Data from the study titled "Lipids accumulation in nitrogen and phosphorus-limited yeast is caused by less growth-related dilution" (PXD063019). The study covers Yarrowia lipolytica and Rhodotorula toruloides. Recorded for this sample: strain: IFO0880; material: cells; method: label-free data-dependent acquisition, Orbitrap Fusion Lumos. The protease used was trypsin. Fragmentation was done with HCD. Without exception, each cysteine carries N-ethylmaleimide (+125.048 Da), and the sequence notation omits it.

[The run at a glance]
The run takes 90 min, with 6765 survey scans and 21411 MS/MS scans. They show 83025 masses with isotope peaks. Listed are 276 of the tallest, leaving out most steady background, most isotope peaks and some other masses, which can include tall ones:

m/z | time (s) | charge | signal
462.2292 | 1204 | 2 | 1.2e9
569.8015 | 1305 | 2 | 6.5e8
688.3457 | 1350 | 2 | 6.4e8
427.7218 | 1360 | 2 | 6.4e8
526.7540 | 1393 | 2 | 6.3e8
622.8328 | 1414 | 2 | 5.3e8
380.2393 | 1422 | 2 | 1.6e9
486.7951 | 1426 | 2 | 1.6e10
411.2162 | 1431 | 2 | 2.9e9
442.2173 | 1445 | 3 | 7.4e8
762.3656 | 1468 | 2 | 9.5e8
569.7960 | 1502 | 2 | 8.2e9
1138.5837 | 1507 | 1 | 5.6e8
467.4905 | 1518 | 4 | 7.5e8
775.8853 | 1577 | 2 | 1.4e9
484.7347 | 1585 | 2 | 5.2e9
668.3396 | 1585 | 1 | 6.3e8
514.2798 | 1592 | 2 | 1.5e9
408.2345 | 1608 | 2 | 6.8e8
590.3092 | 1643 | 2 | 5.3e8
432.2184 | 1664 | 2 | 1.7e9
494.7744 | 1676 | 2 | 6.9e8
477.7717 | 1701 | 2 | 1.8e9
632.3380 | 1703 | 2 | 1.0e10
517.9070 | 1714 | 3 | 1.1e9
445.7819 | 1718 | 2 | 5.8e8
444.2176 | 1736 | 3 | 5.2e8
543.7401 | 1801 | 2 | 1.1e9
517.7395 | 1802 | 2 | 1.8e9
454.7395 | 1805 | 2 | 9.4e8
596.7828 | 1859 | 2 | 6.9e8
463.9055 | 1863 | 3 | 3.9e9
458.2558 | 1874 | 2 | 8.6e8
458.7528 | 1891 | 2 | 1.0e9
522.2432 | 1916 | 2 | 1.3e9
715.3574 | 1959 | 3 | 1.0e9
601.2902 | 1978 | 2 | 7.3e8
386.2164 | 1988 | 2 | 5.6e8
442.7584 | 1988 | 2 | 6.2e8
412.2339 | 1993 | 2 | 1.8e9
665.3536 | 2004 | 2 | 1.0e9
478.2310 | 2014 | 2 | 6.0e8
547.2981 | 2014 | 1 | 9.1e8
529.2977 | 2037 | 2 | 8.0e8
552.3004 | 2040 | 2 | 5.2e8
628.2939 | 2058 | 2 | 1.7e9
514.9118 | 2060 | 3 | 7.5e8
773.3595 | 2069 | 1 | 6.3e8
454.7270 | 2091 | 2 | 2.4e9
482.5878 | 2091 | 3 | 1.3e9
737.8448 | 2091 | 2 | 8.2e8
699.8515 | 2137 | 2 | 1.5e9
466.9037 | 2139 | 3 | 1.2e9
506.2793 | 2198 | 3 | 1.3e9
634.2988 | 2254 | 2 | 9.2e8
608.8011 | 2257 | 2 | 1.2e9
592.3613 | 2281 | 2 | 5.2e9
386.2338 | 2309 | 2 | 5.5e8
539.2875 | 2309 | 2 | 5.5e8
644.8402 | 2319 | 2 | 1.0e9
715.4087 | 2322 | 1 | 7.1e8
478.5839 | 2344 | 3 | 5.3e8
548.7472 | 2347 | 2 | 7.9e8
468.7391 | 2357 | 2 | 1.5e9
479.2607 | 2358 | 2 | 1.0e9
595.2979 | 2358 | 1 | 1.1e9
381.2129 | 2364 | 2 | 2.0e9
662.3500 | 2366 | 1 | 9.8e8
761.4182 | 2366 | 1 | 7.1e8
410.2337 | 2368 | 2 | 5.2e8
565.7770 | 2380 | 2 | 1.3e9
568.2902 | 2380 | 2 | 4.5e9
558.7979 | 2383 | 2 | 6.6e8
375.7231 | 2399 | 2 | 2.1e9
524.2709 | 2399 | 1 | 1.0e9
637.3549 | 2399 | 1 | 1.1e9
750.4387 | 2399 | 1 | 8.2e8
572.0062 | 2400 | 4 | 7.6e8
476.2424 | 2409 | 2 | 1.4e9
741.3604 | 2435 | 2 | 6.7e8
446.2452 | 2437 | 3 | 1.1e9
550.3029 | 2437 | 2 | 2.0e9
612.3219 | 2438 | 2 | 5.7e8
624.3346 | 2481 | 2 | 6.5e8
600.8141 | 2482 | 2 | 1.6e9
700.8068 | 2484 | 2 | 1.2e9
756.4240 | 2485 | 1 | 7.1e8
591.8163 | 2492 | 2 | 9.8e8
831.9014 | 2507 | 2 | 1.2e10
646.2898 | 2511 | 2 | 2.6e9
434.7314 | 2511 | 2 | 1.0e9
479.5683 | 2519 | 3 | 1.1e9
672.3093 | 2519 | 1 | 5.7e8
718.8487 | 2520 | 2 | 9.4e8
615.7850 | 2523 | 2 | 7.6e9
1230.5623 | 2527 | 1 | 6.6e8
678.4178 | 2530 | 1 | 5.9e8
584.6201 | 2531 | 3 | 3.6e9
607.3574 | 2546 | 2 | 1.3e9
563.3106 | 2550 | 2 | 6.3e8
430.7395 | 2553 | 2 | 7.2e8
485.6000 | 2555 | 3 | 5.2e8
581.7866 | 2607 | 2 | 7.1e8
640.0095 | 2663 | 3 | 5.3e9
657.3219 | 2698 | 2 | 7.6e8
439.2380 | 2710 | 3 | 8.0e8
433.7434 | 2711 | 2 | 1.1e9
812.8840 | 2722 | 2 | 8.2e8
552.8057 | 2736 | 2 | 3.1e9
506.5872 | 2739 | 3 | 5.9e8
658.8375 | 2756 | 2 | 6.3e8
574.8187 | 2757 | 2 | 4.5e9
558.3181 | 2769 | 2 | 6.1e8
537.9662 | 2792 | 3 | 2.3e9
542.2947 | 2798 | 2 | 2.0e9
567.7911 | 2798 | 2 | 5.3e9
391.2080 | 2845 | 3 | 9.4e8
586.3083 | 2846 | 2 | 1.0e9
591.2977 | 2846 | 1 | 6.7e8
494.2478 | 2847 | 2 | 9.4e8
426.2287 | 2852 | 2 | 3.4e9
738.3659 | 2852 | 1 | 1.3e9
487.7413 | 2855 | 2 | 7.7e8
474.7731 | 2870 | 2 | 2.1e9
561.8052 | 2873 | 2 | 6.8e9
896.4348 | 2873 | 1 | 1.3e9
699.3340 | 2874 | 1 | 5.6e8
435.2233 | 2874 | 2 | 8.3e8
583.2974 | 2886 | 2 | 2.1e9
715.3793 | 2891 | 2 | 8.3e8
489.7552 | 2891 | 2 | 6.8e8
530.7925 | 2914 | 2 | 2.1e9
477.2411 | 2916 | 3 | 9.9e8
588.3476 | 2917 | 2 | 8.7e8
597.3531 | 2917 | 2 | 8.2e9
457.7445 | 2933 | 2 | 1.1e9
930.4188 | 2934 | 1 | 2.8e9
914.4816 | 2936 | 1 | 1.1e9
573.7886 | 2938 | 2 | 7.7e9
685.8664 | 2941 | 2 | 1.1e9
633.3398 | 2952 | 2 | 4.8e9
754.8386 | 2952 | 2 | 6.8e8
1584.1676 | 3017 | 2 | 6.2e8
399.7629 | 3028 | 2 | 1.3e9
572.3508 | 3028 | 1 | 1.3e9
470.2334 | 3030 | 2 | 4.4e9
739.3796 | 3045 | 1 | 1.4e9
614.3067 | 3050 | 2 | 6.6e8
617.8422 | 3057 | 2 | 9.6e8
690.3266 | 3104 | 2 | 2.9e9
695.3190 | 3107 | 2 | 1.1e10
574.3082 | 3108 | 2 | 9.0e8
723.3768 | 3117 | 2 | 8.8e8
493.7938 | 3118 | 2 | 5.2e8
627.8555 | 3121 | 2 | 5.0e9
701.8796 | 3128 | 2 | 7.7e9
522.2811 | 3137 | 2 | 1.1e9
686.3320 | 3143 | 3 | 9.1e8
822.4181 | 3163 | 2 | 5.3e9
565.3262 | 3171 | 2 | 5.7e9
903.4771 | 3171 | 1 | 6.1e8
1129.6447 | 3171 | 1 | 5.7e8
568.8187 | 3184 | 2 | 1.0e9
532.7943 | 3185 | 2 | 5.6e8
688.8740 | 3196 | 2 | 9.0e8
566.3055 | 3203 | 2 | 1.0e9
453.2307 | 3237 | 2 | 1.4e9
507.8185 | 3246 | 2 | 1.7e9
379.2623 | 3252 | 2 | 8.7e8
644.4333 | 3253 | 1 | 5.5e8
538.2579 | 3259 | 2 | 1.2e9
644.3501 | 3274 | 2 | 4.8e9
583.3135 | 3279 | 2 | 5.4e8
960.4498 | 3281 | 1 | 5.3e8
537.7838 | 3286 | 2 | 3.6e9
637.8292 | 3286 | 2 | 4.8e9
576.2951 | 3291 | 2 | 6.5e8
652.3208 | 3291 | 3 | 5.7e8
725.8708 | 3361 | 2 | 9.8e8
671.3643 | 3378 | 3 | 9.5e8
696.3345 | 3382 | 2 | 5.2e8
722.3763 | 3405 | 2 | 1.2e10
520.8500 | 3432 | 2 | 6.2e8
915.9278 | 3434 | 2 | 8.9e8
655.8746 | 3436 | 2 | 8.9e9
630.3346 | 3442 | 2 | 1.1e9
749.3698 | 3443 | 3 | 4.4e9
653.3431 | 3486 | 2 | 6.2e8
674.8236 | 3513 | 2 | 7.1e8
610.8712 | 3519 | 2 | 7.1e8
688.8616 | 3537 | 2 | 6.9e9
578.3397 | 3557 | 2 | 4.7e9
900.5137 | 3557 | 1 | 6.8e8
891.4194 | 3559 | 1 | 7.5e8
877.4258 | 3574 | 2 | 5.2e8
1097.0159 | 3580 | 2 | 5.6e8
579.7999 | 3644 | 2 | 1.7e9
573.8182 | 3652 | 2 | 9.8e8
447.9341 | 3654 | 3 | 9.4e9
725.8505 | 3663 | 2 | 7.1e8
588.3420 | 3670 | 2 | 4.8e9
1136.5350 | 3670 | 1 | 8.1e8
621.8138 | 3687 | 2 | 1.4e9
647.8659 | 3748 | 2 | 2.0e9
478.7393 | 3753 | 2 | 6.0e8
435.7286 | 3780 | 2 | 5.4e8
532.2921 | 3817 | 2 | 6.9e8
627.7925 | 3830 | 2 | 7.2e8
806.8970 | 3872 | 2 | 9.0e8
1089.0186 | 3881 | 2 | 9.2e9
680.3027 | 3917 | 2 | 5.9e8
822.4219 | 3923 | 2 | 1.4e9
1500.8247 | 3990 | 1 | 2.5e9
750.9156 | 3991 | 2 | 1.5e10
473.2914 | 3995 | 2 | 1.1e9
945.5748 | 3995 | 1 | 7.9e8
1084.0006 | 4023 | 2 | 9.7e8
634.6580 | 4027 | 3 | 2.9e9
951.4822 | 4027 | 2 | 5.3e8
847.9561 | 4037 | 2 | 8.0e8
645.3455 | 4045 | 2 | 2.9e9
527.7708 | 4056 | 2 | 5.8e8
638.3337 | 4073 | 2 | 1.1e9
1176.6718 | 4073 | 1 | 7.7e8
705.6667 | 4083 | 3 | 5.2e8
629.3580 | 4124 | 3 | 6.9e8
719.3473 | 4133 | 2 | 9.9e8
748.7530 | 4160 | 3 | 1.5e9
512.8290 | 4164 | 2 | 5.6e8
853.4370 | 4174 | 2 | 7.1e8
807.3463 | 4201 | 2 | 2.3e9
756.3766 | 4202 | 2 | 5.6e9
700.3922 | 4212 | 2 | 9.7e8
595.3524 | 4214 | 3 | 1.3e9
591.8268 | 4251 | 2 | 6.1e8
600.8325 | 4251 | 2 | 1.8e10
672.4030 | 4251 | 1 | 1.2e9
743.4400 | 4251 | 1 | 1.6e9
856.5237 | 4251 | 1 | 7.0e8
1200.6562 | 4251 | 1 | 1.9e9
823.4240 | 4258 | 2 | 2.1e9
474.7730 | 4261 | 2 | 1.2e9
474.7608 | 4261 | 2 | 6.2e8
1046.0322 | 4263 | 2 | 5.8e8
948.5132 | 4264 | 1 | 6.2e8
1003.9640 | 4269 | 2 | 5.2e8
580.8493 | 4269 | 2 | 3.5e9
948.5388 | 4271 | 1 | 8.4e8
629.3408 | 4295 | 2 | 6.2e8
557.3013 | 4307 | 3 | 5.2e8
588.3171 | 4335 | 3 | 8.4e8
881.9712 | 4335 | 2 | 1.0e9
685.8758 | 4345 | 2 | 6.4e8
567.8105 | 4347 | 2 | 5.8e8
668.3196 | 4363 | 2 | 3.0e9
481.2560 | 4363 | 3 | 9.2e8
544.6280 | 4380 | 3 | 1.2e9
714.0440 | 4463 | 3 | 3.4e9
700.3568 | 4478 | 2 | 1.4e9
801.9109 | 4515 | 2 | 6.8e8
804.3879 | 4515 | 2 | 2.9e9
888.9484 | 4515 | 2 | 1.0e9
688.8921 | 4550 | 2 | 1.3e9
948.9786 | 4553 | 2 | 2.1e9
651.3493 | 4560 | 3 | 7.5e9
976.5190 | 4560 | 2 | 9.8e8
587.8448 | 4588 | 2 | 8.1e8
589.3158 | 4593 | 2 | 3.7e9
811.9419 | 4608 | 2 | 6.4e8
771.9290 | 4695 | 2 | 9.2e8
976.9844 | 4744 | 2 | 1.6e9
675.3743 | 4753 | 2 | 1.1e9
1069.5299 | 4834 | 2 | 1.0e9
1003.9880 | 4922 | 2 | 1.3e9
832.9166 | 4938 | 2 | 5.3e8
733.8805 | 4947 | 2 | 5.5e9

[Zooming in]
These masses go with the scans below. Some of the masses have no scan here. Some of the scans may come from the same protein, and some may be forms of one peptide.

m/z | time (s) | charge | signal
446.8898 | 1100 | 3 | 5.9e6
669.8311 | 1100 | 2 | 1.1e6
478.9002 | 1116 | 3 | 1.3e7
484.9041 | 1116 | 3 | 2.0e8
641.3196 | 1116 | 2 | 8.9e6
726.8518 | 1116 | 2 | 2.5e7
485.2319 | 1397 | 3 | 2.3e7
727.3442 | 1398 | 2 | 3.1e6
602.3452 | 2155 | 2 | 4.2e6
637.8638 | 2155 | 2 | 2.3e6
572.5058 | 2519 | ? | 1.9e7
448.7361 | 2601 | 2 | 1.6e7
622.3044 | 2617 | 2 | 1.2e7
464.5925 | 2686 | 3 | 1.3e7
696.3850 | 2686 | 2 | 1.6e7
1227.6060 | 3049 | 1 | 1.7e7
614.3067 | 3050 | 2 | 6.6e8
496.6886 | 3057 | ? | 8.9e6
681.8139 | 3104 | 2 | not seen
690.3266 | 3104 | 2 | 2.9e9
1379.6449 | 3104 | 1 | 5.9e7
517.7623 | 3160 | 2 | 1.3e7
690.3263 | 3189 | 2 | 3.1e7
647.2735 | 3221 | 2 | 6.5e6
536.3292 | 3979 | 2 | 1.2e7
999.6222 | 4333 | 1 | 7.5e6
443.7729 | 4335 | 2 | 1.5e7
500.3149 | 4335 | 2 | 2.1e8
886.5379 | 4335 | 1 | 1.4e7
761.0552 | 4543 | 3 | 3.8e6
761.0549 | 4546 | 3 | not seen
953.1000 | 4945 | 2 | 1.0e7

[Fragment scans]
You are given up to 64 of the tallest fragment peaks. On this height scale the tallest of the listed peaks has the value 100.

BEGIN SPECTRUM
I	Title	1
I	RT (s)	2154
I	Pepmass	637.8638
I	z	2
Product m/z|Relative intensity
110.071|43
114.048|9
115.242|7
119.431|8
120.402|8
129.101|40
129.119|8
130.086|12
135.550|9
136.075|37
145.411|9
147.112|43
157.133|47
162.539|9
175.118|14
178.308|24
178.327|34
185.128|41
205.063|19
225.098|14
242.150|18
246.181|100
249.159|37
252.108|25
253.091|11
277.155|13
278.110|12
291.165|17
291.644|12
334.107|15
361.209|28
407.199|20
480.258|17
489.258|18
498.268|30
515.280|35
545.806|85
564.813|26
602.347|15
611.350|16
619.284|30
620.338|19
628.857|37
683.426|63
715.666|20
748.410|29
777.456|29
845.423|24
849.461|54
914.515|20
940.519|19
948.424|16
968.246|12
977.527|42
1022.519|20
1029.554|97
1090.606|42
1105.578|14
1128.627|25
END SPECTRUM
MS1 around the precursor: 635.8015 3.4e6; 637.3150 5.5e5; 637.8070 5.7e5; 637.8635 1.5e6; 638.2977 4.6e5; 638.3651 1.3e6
Peptide call: ALLQTHLHDVK (prob. 0.99)
Peak annotations:
110.071 imm. H
129.101 y1-H2O
130.086 y1-NH3
147.112 y1
157.133 a2
185.128 b2
242.150 int. LQ
246.181 y2
361.209 y3
480.258 y4-H2O
489.258 y8 2+
498.268 y4
515.280 b9 2+
545.806 y9 2+
564.813 b10 2+
602.347 y10 2+
611.350 y5
628.857 parent-H2O 2+
748.410 y6
777.456 b7
849.461 y7
914.515 b8
977.527 y8
1029.554 b9
1090.606 y9
1128.627 b10

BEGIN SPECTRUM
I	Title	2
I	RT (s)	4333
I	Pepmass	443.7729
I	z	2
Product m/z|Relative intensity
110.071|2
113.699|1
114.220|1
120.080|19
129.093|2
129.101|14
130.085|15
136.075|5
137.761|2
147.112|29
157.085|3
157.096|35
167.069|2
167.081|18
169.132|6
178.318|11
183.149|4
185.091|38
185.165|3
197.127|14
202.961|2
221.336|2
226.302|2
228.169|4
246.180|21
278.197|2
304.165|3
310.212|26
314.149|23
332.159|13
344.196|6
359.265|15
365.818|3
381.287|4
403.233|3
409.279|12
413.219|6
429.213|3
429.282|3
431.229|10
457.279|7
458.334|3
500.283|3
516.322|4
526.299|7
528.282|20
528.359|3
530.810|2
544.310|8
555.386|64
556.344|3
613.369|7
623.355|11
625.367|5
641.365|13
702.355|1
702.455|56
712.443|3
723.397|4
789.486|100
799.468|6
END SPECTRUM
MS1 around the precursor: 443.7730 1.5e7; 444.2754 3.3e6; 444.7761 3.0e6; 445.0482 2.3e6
Peptide call: PSFPVIVK (prob. 0.99)
Peak annotations:
120.080 imm. F
129.101 y1-H2O
130.085 y1-NH3
147.112 y1
157.096 a2
167.081 b2-H2O
169.132 int. PV-CO
185.091 b2
197.127 int. PV
228.169 y2-H2O
246.180 y2
278.197 y5 2+
304.165 a3
310.212 int. PVI
314.149 b3-H2O
332.159 b3
344.196 int. FPV
359.265 y3
409.279 int. PVIV
429.213 b4
431.229 int. SFPV
457.279 int. FPVI
458.334 y4
500.283 a5
528.282 b5
555.386 y5
613.369 a6
623.355 b6-H2O
641.365 b6
702.455 y6
789.486 y7

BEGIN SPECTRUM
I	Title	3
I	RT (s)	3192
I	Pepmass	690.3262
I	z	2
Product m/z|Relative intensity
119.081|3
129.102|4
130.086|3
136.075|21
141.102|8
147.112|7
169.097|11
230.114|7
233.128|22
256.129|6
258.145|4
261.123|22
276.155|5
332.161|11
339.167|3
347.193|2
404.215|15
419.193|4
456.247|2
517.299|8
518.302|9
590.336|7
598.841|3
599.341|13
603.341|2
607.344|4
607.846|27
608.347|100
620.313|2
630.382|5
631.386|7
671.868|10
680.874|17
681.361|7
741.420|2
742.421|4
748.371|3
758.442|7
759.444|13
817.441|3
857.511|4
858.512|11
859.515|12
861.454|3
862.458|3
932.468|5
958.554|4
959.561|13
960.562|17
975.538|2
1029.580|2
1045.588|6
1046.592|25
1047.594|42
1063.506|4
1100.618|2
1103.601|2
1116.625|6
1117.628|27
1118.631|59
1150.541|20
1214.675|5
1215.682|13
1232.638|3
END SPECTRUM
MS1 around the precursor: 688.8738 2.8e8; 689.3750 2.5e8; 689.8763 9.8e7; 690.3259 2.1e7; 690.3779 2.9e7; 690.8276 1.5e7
Peptide call: TQSMDDVDTVLR (prob. 0.90)
Peak annotations:
230.114 b2
603.341 y5
817.441 y7
932.468 y8
1063.506 y9
1150.541 y10
Likely also present: YPASTVQILGAEK, charge 2, m/z 688.87; its peaks: y1 147.112, b2 261.123, y2 276.155, b3 332.161, y3 347.193, y4 404.215, b4 419.193, y5 517.299, y6 630.382, y7 758.442, y8 857.511, y9 958.554, y10 1045.588, y11 1116.625

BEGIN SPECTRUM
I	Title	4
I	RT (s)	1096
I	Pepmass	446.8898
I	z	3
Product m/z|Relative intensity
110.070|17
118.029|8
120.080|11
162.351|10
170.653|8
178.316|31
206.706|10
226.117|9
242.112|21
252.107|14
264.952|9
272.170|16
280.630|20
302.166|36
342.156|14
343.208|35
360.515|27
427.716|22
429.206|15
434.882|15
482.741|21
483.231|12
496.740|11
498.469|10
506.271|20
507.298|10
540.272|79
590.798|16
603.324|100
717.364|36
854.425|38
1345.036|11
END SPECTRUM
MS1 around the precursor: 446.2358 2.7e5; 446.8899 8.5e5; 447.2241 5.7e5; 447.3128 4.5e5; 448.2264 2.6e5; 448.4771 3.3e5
Peptide call: GTTPQHNPYAPR (prob. 0.99)
Peak annotations:
110.070 imm. H
226.117 int. PQ
242.112 b3-H2O
252.107 int. HN
272.170 y2
302.166 y5 2+
343.208 y3
360.515 y9 3+
427.716 y7 2+
483.231 y8-NH3 2+
506.271 y4
540.272 y9 2+
590.798 y10 2+
603.324 y5
717.364 y6
854.425 y7

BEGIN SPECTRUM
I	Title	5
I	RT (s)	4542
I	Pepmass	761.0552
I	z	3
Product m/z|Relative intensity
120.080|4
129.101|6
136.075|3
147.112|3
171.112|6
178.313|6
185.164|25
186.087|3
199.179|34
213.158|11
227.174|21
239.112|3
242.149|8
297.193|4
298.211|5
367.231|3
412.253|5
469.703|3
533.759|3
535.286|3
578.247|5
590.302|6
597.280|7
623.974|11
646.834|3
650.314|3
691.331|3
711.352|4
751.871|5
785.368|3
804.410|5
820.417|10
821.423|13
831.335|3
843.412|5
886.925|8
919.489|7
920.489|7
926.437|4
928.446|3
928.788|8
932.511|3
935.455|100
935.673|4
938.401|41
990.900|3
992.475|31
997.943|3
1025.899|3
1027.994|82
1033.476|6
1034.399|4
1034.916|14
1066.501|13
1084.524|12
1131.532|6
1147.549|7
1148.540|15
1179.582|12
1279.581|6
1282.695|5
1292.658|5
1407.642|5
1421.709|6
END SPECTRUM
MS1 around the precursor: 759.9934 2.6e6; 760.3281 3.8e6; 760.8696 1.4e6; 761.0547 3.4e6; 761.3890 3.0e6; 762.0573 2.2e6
Peptide call: ILANPSTYEILKPEDFGMSR (prob. 0.99)
Peak annotations:
120.080 imm. F
136.075 imm. Y
186.087 int. AN
199.179 a2
227.174 b2
298.211 b3
412.253 b4
469.703 y8 2+
533.759 y9 2+
578.247 int. PSTYE
590.302 y10 2+
597.280 y5
646.834 y11 2+
691.331 int. PSTYEI
711.352 y12 2+
843.412 y14 2+
886.925 y15 2+
926.437 y16-H2O 2+
935.455 y16 2+
938.401 y8
992.475 y17 2+
1027.994 y18 2+
1066.501 y9
1084.524 y19 2+
1179.582 y10
1292.658 y11
1421.709 y12

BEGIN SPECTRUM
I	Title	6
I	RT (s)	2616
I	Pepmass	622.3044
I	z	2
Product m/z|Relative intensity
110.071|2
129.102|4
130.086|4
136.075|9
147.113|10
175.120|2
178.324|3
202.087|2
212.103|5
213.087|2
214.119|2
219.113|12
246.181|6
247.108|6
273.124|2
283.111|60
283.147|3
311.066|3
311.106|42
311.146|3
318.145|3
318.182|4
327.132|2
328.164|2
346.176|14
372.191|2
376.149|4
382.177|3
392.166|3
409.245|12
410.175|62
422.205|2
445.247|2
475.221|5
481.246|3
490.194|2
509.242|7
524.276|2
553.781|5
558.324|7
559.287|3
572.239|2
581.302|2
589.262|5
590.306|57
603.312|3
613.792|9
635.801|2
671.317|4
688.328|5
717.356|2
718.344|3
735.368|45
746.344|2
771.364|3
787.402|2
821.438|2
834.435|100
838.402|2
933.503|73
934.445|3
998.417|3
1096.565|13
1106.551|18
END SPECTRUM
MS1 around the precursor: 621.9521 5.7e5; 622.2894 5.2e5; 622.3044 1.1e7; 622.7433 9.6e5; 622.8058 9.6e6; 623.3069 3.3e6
Peptide call: M(+15.99)YVVNPDYVK (prob. 0.99)
Peak annotations:
129.102 y1-H2O
130.086 y1-NH3
136.075 imm. Y
147.113 y1
212.103 int. NP
213.087 int. PD
214.119 int. VN
246.181 y2
247.108 b2-CH4SO
283.111 a2
311.106 b2
327.132 int. NPD
346.176 b3-CH4SO
376.149 int. PDY
382.177 a3
392.166 b3-H2O
409.245 y3
410.175 b3
445.247 b4-CH4SO
475.221 int. PDYV
481.246 a4
490.194 int. NPDY
509.242 b4
524.276 y4
559.287 b5-CH4SO
590.306 parent-CH4SO 2+
603.312 y5-H2O
613.792 parent-NH3 2+
717.356 y6-H2O
718.344 y6-NH3
735.368 y6
771.364 b7-CH4SO
834.435 y7
933.503 y8
1096.565 y9

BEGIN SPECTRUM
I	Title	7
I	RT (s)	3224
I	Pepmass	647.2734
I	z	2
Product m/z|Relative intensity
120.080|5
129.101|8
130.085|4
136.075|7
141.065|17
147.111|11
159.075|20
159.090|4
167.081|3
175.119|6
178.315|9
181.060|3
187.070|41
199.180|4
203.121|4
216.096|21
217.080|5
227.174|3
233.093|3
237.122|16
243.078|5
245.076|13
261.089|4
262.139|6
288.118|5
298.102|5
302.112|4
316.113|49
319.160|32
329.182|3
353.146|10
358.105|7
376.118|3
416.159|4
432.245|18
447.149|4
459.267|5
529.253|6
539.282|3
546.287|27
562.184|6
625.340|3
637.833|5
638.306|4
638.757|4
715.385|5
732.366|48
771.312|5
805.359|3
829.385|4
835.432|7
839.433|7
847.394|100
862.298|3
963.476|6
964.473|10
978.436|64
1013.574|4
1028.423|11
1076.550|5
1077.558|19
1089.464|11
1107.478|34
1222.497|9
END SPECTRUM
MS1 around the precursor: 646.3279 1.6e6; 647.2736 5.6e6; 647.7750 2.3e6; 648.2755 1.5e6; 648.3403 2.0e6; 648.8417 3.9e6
Peptide call: ADEMDWNLGDK (prob. 0.99)
Peak annotations:
129.101 y1-H2O
130.085 y1-NH3
147.111 y1
159.075 a2
159.090 imm. W
187.070 b2
217.080 int. DE-CO
233.093 int. EM-CO
243.078 int. EM-H2O
245.076 int. DE
261.089 int. EM
262.139 y2
288.118 a3
298.102 b3-H2O
302.112 int. DW
316.113 b3
319.160 y3
358.105 int. DEM-H2O
376.118 int. DEM
432.245 y4
447.149 b4
529.253 y5-NH3
546.287 y5
562.184 b5
638.757 parent-NH3 2+
732.366 y6
829.385 y7-H2O
847.394 y7
862.298 b7
978.436 y8
1089.464 y9-H2O
1107.478 y9
1222.497 y10

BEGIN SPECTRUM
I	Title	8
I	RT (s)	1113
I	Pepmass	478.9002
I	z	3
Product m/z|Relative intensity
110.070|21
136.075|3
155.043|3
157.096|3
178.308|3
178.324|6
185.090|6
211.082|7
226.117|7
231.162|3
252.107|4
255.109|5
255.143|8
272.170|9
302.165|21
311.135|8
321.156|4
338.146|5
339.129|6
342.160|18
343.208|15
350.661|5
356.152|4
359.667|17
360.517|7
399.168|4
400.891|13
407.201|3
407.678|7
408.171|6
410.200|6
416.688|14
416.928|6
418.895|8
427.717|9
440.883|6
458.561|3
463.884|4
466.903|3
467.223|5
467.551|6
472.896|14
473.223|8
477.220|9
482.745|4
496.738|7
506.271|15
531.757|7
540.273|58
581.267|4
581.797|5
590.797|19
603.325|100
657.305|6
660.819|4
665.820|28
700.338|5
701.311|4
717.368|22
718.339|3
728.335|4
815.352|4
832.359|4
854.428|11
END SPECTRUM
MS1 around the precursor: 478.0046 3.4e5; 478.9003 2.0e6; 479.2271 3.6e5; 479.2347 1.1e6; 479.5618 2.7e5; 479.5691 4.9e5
Compared with scan 4, the neutral mass is about 96.03 Da heavier. Shared peaks include scan 4's y4, y5, y5 2+, y6, y7, y7 2+, y9 2+ and y10 2+.
Peptide call: NGT(-18.01)TPQHNPYAPR (prob. 0.65); NGTT(-18.01)PQHNPYAPR (prob. 0.20)
Too few site-determining ions to place the modification firmly.
Peak annotations under the best match:
110.070 imm. H
136.075 imm. Y
155.043 b2-NH3
157.096 int. T(-18.01)T-CO
185.090 int. T(-18.01)T
226.117 int. PQ
252.107 int. HN
255.109 b3
255.143 y2-NH3
272.170 y2
302.165 y5 2+
338.146 b4-H2O
339.129 b4-NH3
343.208 y3
350.661 b7-H2O 2+
356.152 b4
359.667 b7 2+
407.678 b8-H2O 2+
408.171 b8-NH3 2+
410.200 int. T(-18.01)TPQ
416.688 b8 2+
427.717 y7 2+
440.883 y12 3+
472.896 parent-H2O 3+
473.223 parent-NH3 3+
477.220 int. PQHN
506.271 y4
531.757 y9-NH3 2+
540.273 y9 2+
581.267 b6
581.797 y10-H2O 2+
590.797 y10 2+
603.325 y5
660.819 y12 2+
700.338 y6-NH3
717.368 y6
815.352 b8-NH3
832.359 b8
854.428 y7

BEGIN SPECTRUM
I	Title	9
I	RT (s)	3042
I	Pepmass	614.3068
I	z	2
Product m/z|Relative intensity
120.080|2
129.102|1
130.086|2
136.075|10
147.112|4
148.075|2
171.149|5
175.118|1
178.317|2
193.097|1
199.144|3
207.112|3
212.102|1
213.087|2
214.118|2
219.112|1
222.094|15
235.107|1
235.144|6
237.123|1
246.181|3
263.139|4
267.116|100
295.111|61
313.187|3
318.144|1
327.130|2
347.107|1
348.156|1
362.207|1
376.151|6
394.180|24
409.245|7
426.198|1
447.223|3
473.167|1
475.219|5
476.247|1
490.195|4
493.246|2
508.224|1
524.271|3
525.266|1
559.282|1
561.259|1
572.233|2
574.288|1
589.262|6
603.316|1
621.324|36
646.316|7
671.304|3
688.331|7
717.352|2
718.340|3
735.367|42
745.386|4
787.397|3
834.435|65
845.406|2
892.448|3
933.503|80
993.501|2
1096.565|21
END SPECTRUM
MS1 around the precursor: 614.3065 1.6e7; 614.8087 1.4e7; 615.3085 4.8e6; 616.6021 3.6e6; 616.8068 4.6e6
Compared with scan 6, the neutral mass is about 16.00 Da lighter. Recurring here: scan 6's y1, y2, y3, y4, y6, y7, y8 and y9. Moved by the same mass: scan 6's b2 to 295.111, b3 to 394.180, b4 to 493.246.
Peptide call: MYVVNPDYVK (prob. 0.99)
Peak annotations:
129.102 y1-H2O
130.086 y1-NH3
136.075 imm. Y
147.112 y1
171.149 int. VV-CO
199.144 int. VV
212.102 int. NP
213.087 int. PD
214.118 int. VN
235.144 int. YV-CO
246.181 y2
263.139 int. YV
267.116 a2
295.111 b2
313.187 int. VVN
327.130 int. NPD
362.207 int. YVV
376.151 int. PDY
394.180 b3
409.245 y3
426.198 int. VNPD
475.219 int. PDYV
476.247 int. YVVN
490.195 int. NPDY
493.246 b4
524.271 y4
603.316 y5-H2O
621.324 y5
717.352 y6-H2O
718.340 y6-NH3
735.367 y6
834.435 y7
933.503 y8
1096.565 y9

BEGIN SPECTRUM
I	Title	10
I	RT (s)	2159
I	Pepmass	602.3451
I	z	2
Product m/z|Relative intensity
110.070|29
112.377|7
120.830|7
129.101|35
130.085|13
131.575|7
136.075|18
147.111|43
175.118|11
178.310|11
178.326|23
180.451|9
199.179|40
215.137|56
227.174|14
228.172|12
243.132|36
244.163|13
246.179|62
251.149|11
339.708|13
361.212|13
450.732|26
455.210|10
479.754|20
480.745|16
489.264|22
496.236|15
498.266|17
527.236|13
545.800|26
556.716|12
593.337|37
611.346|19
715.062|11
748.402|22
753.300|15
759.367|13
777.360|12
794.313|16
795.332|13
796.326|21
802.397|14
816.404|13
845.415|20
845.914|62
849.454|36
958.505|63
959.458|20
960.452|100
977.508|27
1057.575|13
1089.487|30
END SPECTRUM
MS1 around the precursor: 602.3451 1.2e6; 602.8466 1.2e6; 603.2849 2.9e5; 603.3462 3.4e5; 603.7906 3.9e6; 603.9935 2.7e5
Relative to scan 1, this peptide measures about 71.04 Da lighter. The two peak together, so the shorter may have broken off the longer in the ion source. Recurring here: scan 1's y3, y4, y5, y6, y7, y8, y8 2+ and y9 2+. Moved by the same mass, divided by the ion's charge: scan 1's b9 to 958.505 (b8 here), b9 2+ to 479.754 (b8 2+ here), b10 to 1057.575 (b9 here).
Peptide call: LLQTHLHDVK (prob. 0.99)
Peak annotations:
110.070 imm. H
129.101 y1-H2O
130.085 y1-NH3
147.111 y1
199.179 a2
227.174 b2
246.179 y2
251.149 int. HL
361.212 y3
479.754 b8 2+
480.745 y8-NH3 2+
489.264 y8 2+
498.266 y4
545.800 y9 2+
593.337 b5
611.346 y5
748.402 y6
849.454 y7
958.505 b8
977.508 y8
1057.575 b9

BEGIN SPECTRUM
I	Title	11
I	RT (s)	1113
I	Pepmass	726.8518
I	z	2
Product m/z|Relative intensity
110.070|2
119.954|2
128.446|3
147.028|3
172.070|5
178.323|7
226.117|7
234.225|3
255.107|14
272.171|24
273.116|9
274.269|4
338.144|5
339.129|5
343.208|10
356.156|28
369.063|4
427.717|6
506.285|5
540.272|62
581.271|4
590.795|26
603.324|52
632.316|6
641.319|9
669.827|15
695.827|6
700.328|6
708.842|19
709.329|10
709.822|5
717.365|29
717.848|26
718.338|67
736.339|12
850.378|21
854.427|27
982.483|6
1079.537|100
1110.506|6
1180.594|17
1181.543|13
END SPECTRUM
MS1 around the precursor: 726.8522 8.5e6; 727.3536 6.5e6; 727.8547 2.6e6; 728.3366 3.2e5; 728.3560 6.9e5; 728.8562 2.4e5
Against scan 4, the neutral mass is about 114.04 Da heavier. Recurring here: that scan's y2, y3, y5, y6, y7, y7 2+, y9 2+ and y10 2+.
Peptide call: NGTTPQHNPYAPR (prob. 0.99)
Peak annotations:
110.070 imm. H
172.070 b2
226.117 int. PQ
255.107 b3-H2O
272.171 y2
273.116 b3
343.208 y3
356.156 b4-H2O
427.717 y7 2+
540.272 y9 2+
581.271 b6-H2O
590.795 y10 2+
603.324 y5
632.316 y11-H2O 2+
641.319 y11 2+
669.827 y12 2+
717.365 y6
717.848 parent-H2O 2+
718.338 parent-NH3 2+
736.339 b7
850.378 b8
854.427 y7
982.483 y8
1079.537 y9
1110.506 b10
1180.594 y10
1181.543 b11

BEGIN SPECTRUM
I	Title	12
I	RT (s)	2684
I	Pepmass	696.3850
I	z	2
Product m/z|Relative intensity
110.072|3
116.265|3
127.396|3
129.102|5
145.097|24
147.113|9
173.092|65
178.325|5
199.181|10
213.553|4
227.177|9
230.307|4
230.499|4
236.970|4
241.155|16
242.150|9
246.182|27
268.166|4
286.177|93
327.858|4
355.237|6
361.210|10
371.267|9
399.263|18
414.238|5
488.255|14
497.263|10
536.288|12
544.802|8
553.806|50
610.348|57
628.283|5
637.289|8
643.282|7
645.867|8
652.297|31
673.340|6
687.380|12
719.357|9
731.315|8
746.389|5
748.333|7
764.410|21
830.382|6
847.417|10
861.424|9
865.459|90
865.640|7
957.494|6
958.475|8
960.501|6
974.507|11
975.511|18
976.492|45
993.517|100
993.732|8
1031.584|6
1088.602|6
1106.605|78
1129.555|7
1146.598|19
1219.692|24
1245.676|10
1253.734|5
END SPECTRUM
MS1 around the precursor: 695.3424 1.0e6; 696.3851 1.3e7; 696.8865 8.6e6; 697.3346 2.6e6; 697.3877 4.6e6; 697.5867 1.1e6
Peptide call: TALLQTH(+15.99)LHDVK (prob. 0.35); TALLQTHLH(+15.99)DVK (prob. 0.35)
Too few site-determining ions to place the modification firmly.
Peak annotations under the best match:
110.072 imm. H
129.102 y1-H2O
145.097 a2
147.113 y1
173.092 b2
199.181 int. LL-CO
227.177 int. LL
242.150 int. LQ
246.182 y2
268.166 b3-H2O
286.177 b3
355.237 int. LLQ
361.210 y3
371.267 a4
399.263 b4
488.255 y8-H2O 2+
497.263 y8 2+
544.802 y9-H2O 2+
553.806 y9 2+
610.348 y10 2+
645.867 y11 2+
687.380 parent-H2O 2+
764.410 y6
865.459 y7
975.511 y8-H2O
976.492 y8-NH3
993.517 y8
1088.602 y9-H2O
1106.605 y9
1146.598 b10
1219.692 y10
1245.676 b11

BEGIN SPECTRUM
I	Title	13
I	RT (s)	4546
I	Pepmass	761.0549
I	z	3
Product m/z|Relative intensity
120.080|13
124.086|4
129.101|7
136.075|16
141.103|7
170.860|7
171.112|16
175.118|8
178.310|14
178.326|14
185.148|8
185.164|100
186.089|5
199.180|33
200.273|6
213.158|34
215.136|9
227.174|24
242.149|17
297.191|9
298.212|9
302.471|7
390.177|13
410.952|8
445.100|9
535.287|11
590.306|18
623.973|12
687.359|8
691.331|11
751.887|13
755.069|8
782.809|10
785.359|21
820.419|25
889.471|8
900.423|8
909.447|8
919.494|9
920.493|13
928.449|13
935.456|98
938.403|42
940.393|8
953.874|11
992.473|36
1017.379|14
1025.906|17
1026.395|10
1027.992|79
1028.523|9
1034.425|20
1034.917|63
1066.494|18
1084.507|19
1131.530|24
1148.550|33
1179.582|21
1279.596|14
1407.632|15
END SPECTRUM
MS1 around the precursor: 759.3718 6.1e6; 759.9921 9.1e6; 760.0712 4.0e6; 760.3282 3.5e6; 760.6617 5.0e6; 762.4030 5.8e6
The same precursor as scan 5 and at about the same time. The peaks in common include that scan's b2, b3, y8, y9, y10, y16 2+, y17 2+ and y18 2+.
Peptide call: ILANPSTYEILKPEDFGMSR (prob. 0.90)
Peak annotations:
120.080 imm. F
136.075 imm. Y
175.118 y1
199.180 a2
227.174 b2
298.212 b3
691.331 int. PSTYEI
935.456 y16 2+
938.403 y8
992.473 y17 2+
1027.992 y18 2+
1066.494 y9
1179.582 y10

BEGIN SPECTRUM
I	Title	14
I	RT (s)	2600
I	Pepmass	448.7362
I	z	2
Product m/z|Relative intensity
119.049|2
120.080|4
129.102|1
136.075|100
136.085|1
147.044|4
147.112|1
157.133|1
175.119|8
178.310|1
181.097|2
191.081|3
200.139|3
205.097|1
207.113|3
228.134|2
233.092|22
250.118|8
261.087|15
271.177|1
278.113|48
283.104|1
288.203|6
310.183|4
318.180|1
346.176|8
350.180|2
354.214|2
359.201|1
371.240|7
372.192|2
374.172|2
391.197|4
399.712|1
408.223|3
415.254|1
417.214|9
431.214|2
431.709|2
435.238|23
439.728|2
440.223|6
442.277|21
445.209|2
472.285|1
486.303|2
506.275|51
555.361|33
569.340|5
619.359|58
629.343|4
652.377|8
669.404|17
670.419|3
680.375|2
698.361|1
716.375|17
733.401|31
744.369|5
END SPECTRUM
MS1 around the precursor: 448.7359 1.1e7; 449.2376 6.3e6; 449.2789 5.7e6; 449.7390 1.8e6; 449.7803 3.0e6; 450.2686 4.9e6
Peptide call: YNLAM(+15.99)LR (prob. 0.95)
Peak annotations:
136.075 imm. Y
175.119 y1
200.139 int. NL-CO
228.134 int. NL
250.118 a2
261.087 b2-NH3
271.177 y2-NH3
278.113 b2
288.203 y2
310.183 y5 2+
371.240 y3-CH4SO
374.172 b3-NH3
391.197 b3
435.238 y3
439.728 parent-H2O 2+
440.223 parent-NH3 2+
442.277 y4-CH4SO
445.209 b4-NH3
506.275 y4
555.361 y5-CH4SO
619.359 y5
669.404 y6-CH4SO
716.375 y6-NH3
733.401 y6

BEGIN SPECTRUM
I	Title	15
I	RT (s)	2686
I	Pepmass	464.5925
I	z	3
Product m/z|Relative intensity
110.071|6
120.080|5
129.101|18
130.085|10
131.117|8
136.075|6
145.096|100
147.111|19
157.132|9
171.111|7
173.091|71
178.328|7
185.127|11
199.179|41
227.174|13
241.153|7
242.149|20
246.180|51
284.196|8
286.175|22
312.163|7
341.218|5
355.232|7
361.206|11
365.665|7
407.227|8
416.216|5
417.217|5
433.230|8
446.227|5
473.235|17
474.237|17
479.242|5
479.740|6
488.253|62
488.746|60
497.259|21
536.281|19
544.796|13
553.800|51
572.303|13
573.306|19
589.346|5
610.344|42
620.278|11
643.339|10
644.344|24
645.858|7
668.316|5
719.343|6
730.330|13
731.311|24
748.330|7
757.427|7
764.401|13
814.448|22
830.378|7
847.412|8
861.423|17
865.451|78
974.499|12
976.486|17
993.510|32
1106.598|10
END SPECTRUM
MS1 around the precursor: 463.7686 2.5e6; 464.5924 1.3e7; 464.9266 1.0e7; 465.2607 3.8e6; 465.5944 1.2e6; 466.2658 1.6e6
Peptide call: TALLQTH(+15.99)LHDVK (prob. 0.40); TALLQTHLH(+15.99)DVK (prob. 0.35)
Too few site-determining ions to place the modification firmly.
Peak annotations under the best match:
110.071 imm. H
129.101 y1-H2O
130.085 y1-NH3
145.096 a2
147.111 y1
157.132 int. AL-CO
173.091 b2
185.127 int. AL
199.179 int. LL-CO
227.174 int. LL
242.149 int. LQ
246.180 y2
286.175 b3
355.232 int. LLQ
361.206 y3
407.227 y10 3+
433.230 y7 2+
488.253 y8-H2O 2+
488.746 y8-NH3 2+
497.259 y8 2+
544.796 y9-H2O 2+
553.800 y9 2+
610.344 y10 2+
645.858 y11 2+
764.401 y6
865.451 y7
976.486 y8-NH3
993.510 y8
1106.598 y9

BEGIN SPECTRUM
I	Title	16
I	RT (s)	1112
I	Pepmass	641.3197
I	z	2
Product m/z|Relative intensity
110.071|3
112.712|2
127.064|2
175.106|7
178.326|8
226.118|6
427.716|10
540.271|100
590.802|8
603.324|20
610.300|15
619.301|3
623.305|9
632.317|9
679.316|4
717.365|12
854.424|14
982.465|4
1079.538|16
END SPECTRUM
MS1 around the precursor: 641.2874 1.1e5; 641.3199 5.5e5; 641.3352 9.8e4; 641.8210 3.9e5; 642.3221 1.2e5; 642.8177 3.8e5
Compared with scan 4, this peptide measures about 57.02 Da lighter. Recurring here: scan 4's y5, y6, y7, y7 2+ and y9 2+.
Peptide call: TTPQHNPYAPR (prob. 0.99)
Peak annotations:
110.071 imm. H
175.106 a2
226.118 int. PQ
427.716 y7 2+
540.271 y9 2+
603.324 y5
632.317 parent-H2O 2+
679.316 b6
717.365 y6
854.424 y7
1079.538 y9

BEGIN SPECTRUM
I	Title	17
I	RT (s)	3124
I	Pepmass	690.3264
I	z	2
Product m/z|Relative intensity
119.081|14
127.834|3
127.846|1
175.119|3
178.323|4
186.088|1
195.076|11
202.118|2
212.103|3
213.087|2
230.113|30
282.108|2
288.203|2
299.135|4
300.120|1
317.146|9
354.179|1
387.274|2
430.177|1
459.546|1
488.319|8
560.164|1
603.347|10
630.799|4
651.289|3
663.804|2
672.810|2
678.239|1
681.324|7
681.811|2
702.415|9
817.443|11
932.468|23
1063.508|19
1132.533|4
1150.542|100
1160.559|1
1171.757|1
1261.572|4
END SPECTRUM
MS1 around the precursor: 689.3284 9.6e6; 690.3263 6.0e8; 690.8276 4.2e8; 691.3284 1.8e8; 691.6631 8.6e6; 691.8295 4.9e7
The same precursor as scan 3. Shared peaks include scan 3's b2, y5, y7, y8, y9 and y10.
Peptide call: TQSMDDVDTVLR (prob. 0.99)
Peak annotations:
175.119 y1
202.118 a2
212.103 b2-H2O
213.087 b2-NH3
230.113 b2
288.203 y2
299.135 b3-H2O
300.120 b3-NH3
317.146 b3
387.274 y3
430.177 b4-H2O
488.319 y4
603.347 y5
630.799 y11-H2O 2+
678.239 b6
681.324 parent-H2O 2+
681.811 parent-NH3 2+
702.415 y6
817.443 y7
932.468 y8
1063.508 y9
1132.533 y10-H2O
1150.542 y10
1261.572 y11-NH3

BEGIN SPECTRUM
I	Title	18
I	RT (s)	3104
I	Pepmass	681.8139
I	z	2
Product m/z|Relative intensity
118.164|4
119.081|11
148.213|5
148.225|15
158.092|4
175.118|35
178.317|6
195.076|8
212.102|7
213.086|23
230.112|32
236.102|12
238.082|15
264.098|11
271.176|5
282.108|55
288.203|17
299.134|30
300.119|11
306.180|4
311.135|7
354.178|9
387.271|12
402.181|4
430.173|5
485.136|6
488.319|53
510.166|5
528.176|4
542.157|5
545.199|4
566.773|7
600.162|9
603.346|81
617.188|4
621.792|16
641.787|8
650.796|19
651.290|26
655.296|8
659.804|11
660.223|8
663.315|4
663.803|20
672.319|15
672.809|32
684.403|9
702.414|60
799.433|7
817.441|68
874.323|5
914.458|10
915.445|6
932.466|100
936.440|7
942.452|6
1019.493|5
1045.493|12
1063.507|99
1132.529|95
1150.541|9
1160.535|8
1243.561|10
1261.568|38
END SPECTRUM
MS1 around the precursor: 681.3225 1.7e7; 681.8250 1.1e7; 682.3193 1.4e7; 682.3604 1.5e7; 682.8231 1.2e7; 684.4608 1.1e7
Relative to scan 3, this peptide measures about 17.02 Da lighter. Recurring here: that scan's y5, y7, y8, y9 and y10. Shifted by that mass: scan 3's b2 to 213.086.
Peptide call: TQ(-17.03)SMDDVDTVLR (prob. 0.70)
Peak annotations:
158.092 y1-NH3
175.118 y1
195.076 b2-H2O
213.086 b2
271.176 y2-NH3
282.108 b3-H2O
288.203 y2
300.119 b3
387.271 y3
488.319 y4
528.176 b5-H2O
566.773 y10-H2O 2+
603.346 y5
672.809 parent-H2O 2+
684.403 y6-H2O
702.414 y6
799.433 y7-H2O
817.441 y7
914.458 y8-H2O
915.445 y8-NH3
932.466 y8
1045.493 y9-H2O
1063.507 y9
1132.529 y10-H2O
1150.541 y10
1243.561 y11-H2O
1261.568 y11

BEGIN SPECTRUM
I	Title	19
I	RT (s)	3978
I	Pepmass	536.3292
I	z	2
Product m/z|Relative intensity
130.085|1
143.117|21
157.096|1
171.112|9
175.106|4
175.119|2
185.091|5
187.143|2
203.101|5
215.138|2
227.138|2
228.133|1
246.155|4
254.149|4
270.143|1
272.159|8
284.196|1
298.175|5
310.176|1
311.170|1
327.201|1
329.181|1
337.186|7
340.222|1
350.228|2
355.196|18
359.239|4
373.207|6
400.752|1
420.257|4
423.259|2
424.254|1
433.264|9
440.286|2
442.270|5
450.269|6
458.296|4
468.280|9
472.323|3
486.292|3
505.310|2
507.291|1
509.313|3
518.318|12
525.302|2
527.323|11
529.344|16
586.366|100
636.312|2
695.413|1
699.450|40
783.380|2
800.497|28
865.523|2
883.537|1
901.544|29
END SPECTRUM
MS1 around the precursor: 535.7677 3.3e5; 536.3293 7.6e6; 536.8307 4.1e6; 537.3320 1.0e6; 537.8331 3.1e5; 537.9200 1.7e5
Peptide call: GITTLGGLIAR (prob. 0.99)
Peak annotations:
143.117 a2
171.112 b2
175.106 int. TT-CO
175.119 y1
185.091 int. TT-H2O
187.143 int. IT-CO
203.101 int. TT
215.138 int. IT
228.133 int. LGG
246.155 y2
254.149 b3-H2O
272.159 b3
284.196 int. GLI
329.181 int. TLGG
350.228 y7 2+
355.196 b4-H2O
359.239 y3
373.207 b4
400.752 y8 2+
442.270 y9-H2O 2+
458.296 a5
468.280 b5-H2O
472.323 y4
486.292 b5
525.302 b6-H2O
527.323 parent-H2O 2+
529.344 y5
586.366 y6
695.413 b8-H2O
699.450 y7
800.497 y8
883.537 y9-H2O
901.544 y9

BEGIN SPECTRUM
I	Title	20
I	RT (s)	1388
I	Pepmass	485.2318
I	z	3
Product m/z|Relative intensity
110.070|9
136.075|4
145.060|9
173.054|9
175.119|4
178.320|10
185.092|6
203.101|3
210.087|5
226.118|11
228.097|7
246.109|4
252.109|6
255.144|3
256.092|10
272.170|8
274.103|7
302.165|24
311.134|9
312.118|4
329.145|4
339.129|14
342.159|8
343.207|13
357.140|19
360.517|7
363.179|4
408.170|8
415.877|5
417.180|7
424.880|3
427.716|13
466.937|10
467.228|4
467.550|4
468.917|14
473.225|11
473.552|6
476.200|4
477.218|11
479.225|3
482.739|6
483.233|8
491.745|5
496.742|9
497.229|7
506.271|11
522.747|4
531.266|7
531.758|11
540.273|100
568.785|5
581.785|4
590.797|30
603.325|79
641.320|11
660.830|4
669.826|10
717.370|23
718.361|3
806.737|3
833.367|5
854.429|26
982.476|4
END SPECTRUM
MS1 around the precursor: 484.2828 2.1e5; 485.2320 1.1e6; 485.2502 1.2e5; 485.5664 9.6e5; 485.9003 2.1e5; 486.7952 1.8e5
Relative to scan 11, the neutral mass is about 0.98 Da heavier. The peaks in common include scan 11's y6, y7, y7 2+, y8, y9 2+, y10 2+, y11 2+ and y12 2+. Shifted by that mass: scan 11's b2 to 173.054, b3 to 274.103.
Peptide call: N(+0.98)GTTPQHNPYAPR (prob. 0.99)
Peak annotations:
110.070 imm. H
136.075 imm. Y
145.060 a2
173.054 b2
175.119 y1
185.092 int. TT-H2O
203.101 int. TT
226.118 int. PQ
246.109 a3
252.109 int. HN
255.144 y2-NH3
256.092 b3-H2O
272.170 y2
274.103 b3
302.165 y5 2+
343.207 y3
357.140 b4-H2O
363.179 int. PQH
417.180 b8-H2O 2+
427.716 y7 2+
477.218 int. PQHN
479.225 parent-H2O 3+
483.233 y8-NH3 2+
491.745 y8 2+
506.271 y4
531.758 y9-NH3 2+
540.273 y9 2+
581.785 y10-H2O 2+
590.797 y10 2+
603.325 y5
641.320 y11 2+
660.830 y12-H2O 2+
669.826 y12 2+
717.370 y6
854.429 y7
982.476 y8

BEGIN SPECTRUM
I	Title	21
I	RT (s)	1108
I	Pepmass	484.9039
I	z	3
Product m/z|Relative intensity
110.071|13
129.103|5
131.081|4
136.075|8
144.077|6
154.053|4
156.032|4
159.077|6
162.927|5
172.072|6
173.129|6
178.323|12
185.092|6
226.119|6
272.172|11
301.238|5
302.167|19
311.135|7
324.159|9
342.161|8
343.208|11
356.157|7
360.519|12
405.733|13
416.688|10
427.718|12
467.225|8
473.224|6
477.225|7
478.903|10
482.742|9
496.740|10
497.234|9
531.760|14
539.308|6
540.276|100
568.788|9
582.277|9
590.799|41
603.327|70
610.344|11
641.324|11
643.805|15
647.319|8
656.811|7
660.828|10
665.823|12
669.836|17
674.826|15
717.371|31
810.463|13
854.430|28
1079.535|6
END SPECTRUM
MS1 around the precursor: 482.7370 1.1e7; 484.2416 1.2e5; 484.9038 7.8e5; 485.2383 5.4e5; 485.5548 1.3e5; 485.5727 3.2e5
Same neutral mass as scan 11, at another charge and at about the same time. The peaks in common include that scan's y6, y7, y7 2+, y9, y9 2+, y10 2+, y11 2+ and y12 2+.
Peptide call: NGTTPQHNPYAPR (prob. 0.99)
Peak annotations:
110.071 imm. H
131.081 int. GT-CO
136.075 imm. Y
144.077 a2
159.077 int. GT
172.072 b2
226.119 int. PQ
272.172 y2
302.167 y5 2+
343.208 y3
356.157 b4-H2O
416.688 b8-H2O 2+
427.718 y7 2+
477.225 int. PQHN
478.903 parent-H2O 3+
531.760 y9-NH3 2+
540.276 y9 2+
590.799 y10 2+
603.327 y5
641.324 y11 2+
660.828 y12-H2O 2+
669.836 y12 2+
717.371 y6
854.430 y7
1079.535 y9

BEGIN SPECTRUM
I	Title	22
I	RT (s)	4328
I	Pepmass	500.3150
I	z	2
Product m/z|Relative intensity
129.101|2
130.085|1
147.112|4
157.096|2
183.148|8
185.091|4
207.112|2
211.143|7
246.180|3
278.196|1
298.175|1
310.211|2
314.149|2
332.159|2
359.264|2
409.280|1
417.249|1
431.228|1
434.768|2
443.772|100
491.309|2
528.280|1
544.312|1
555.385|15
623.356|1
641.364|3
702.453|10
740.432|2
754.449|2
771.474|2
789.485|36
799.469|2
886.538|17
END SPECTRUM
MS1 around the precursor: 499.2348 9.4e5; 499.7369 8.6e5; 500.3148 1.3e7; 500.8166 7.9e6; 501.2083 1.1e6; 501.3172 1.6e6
Against scan 2, the neutral mass is about 113.08 Da heavier. The two peak together, so the shorter may have broken off the longer in the ion source. Shared peaks include scan 2's y1, y2, y3, y5, y5 2+, y6 and y7. Moved by the same mass: scan 2's b2 to 298.175 (b3 here), b5 to 641.364 (b6 here), b6 to 754.449 (b7 here).
Peptide call: LPSFPVIVK (prob. 0.99)
Peak annotations:
129.101 y1-H2O
130.085 y1-NH3
147.112 y1
157.096 int. PS-CO
183.148 a2
185.091 int. PS
211.143 b2
246.180 y2
278.196 y5 2+
298.175 b3
310.211 int. PVI
314.149 int. PSF-H2O
332.159 int. PSF
359.264 y3
409.280 int. PVIV
431.228 int. SFPV
434.768 y8-H2O 2+
443.772 y8 2+
491.309 parent-H2O 2+
528.280 int. PSFPV
555.385 y5
623.356 b6-H2O
641.364 b6
702.453 y6
754.449 b7
771.474 y7-H2O
789.485 y7
886.538 y8

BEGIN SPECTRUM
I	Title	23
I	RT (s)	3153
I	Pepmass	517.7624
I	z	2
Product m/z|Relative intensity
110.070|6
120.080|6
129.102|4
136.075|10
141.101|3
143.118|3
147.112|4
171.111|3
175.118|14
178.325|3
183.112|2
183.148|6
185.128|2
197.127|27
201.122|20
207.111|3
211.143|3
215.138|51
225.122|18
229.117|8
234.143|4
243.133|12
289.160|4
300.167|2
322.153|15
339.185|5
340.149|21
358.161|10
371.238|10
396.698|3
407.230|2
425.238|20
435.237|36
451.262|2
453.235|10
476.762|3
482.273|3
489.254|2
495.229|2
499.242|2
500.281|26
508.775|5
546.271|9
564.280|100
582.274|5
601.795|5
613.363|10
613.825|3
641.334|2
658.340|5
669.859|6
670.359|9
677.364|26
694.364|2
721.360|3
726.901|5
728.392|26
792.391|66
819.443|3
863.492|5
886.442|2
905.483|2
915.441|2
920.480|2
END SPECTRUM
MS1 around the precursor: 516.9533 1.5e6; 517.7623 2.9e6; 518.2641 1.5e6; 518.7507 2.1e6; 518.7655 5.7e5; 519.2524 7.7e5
Peptide call: ELDIELM(+15.99)R (prob. 0.99)
Peak annotations:
175.118 y1
201.122 int. LD-CO
215.138 a2
225.122 b2-H2O
229.117 int. LD
243.133 b2
322.153 y2
339.185 y5 2+
340.149 b3-H2O
358.161 b3
371.238 y3-CH4SO
396.698 y6 2+
435.237 y3
453.235 y7 2+
500.281 y4-CH4SO
546.271 y4-H2O
564.280 y4
582.274 b5-H2O
613.363 y5-CH4SO
677.364 y5
728.392 y6-CH4SO
792.391 y6
905.483 y7

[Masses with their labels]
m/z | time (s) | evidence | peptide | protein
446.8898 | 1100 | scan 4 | GTTPQHNPYAPR | homocitrate synthase (A0A2T0A909)
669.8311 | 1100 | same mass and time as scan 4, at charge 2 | GTTPQHNPYAPR | homocitrate synthase (A0A2T0A909)
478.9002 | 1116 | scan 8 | NGT(-18.01)TPQHNPYAPR (site uncertain) | homocitrate synthase (A0A2T0A909)
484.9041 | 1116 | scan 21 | NGTTPQHNPYAPR | homocitrate synthase (A0A2T0A909)
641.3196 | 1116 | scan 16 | TTPQHNPYAPR | homocitrate synthase (A0A2T0A909)
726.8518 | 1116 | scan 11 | NGTTPQHNPYAPR | homocitrate synthase (A0A2T0A909)
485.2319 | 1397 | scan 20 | N(+0.98)GTTPQHNPYAPR | homocitrate synthase (A0A2T0A909)
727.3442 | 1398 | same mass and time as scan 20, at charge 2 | N(+0.98)GTTPQHNPYAPR | homocitrate synthase (A0A2T0A909)
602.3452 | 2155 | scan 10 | LLQTHLHDVK | RHTO0S10e07316g1_1 (A0A061B5N6)
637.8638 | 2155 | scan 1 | ALLQTHLHDVK | RHTO0S10e07316g1_1 (A0A061B5N6)
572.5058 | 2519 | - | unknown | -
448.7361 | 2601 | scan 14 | YNLAM(+15.99)LR | homocitrate synthase (A0A2T0A909)
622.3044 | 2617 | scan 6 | M(+15.99)YVVNPDYVK | homocitrate synthase (A0A2T0A909)
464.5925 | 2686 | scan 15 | TALLQTH(+15.99)LHDVK (only a guess) | RHTO0S10e07316g1_1 (A0A061B5N6), if the peptide is right
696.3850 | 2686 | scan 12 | TALLQTH(+15.99)LHDVK (only a guess) | RHTO0S10e07316g1_1 (A0A061B5N6), if the peptide is right
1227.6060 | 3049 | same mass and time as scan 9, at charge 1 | MYVVNPDYVK | homocitrate synthase (A0A2T0A909)
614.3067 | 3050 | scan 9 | MYVVNPDYVK | homocitrate synthase (A0A2T0A909)
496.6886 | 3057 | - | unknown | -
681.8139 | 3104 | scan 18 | TQ(-17.03)SMDDVDTVLR (uncertain) | homocitrate synthase (A0A2T0A909), if the peptide is right
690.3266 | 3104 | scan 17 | TQSMDDVDTVLR | homocitrate synthase (A0A2T0A909)
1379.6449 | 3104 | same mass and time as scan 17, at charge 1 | TQSMDDVDTVLR | homocitrate synthase (A0A2T0A909)
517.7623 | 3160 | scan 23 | ELDIELM(+15.99)R | RHTO0S10e07316g1_1 (A0A061B5N6)
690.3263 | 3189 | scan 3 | TQSMDDVDTVLR | homocitrate synthase (A0A2T0A909)
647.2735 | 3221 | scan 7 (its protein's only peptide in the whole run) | ADEMDWNLGDK | Cell wall surface anchor family protein (A0A2T0A9R3) (rests on one peptide)
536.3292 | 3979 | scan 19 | GITTLGGLIAR | homocitrate synthase (A0A2T0A909)
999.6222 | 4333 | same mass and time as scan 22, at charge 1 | LPSFPVIVK | Large subunit ribosomal protein L27Ae (A0A511KA12)
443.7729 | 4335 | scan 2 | PSFPVIVK | Large subunit ribosomal protein L27Ae (A0A511KA12)
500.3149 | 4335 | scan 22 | LPSFPVIVK | Large subunit ribosomal protein L27Ae (A0A511KA12)
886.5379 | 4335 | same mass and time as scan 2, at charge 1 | PSFPVIVK | Large subunit ribosomal protein L27Ae (A0A511KA12)
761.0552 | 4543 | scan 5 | ILANPSTYEILKPEDFGMSR | homocitrate synthase (A0A2T0A909)
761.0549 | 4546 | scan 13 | ILANPSTYEILKPEDFGMSR | homocitrate synthase (A0A2T0A909)
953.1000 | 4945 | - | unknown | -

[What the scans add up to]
- Scans 1, 10 and 23: 3 peptides of RHTO0S10e07316g1_1 (RHTO0S_10e07316g, A0A061B5N6). These scans cover residues 144-151 and 261-271 of its 407 residues. Scans 12 and 15 may belong here too.
- Scans 2 and 22: 2 peptides of Large subunit ribosomal protein L27Ae (Rt10032_c03g1240, A0A511KA12). These scans cover residues 210-218 of its 241 residues.
- Scans 3, 4, 5, 6, 8, 9, 11, 13, 14, 16, 17, 19, 20 and 21: 8 peptides of homocitrate synthase (AAT19DRAFT_14856, A0A2T0A909). These scans cover residues 44-56, 291-311, 314-320, 357-376 and 421-432 of its 479 residues. Scan 18 may belong here too.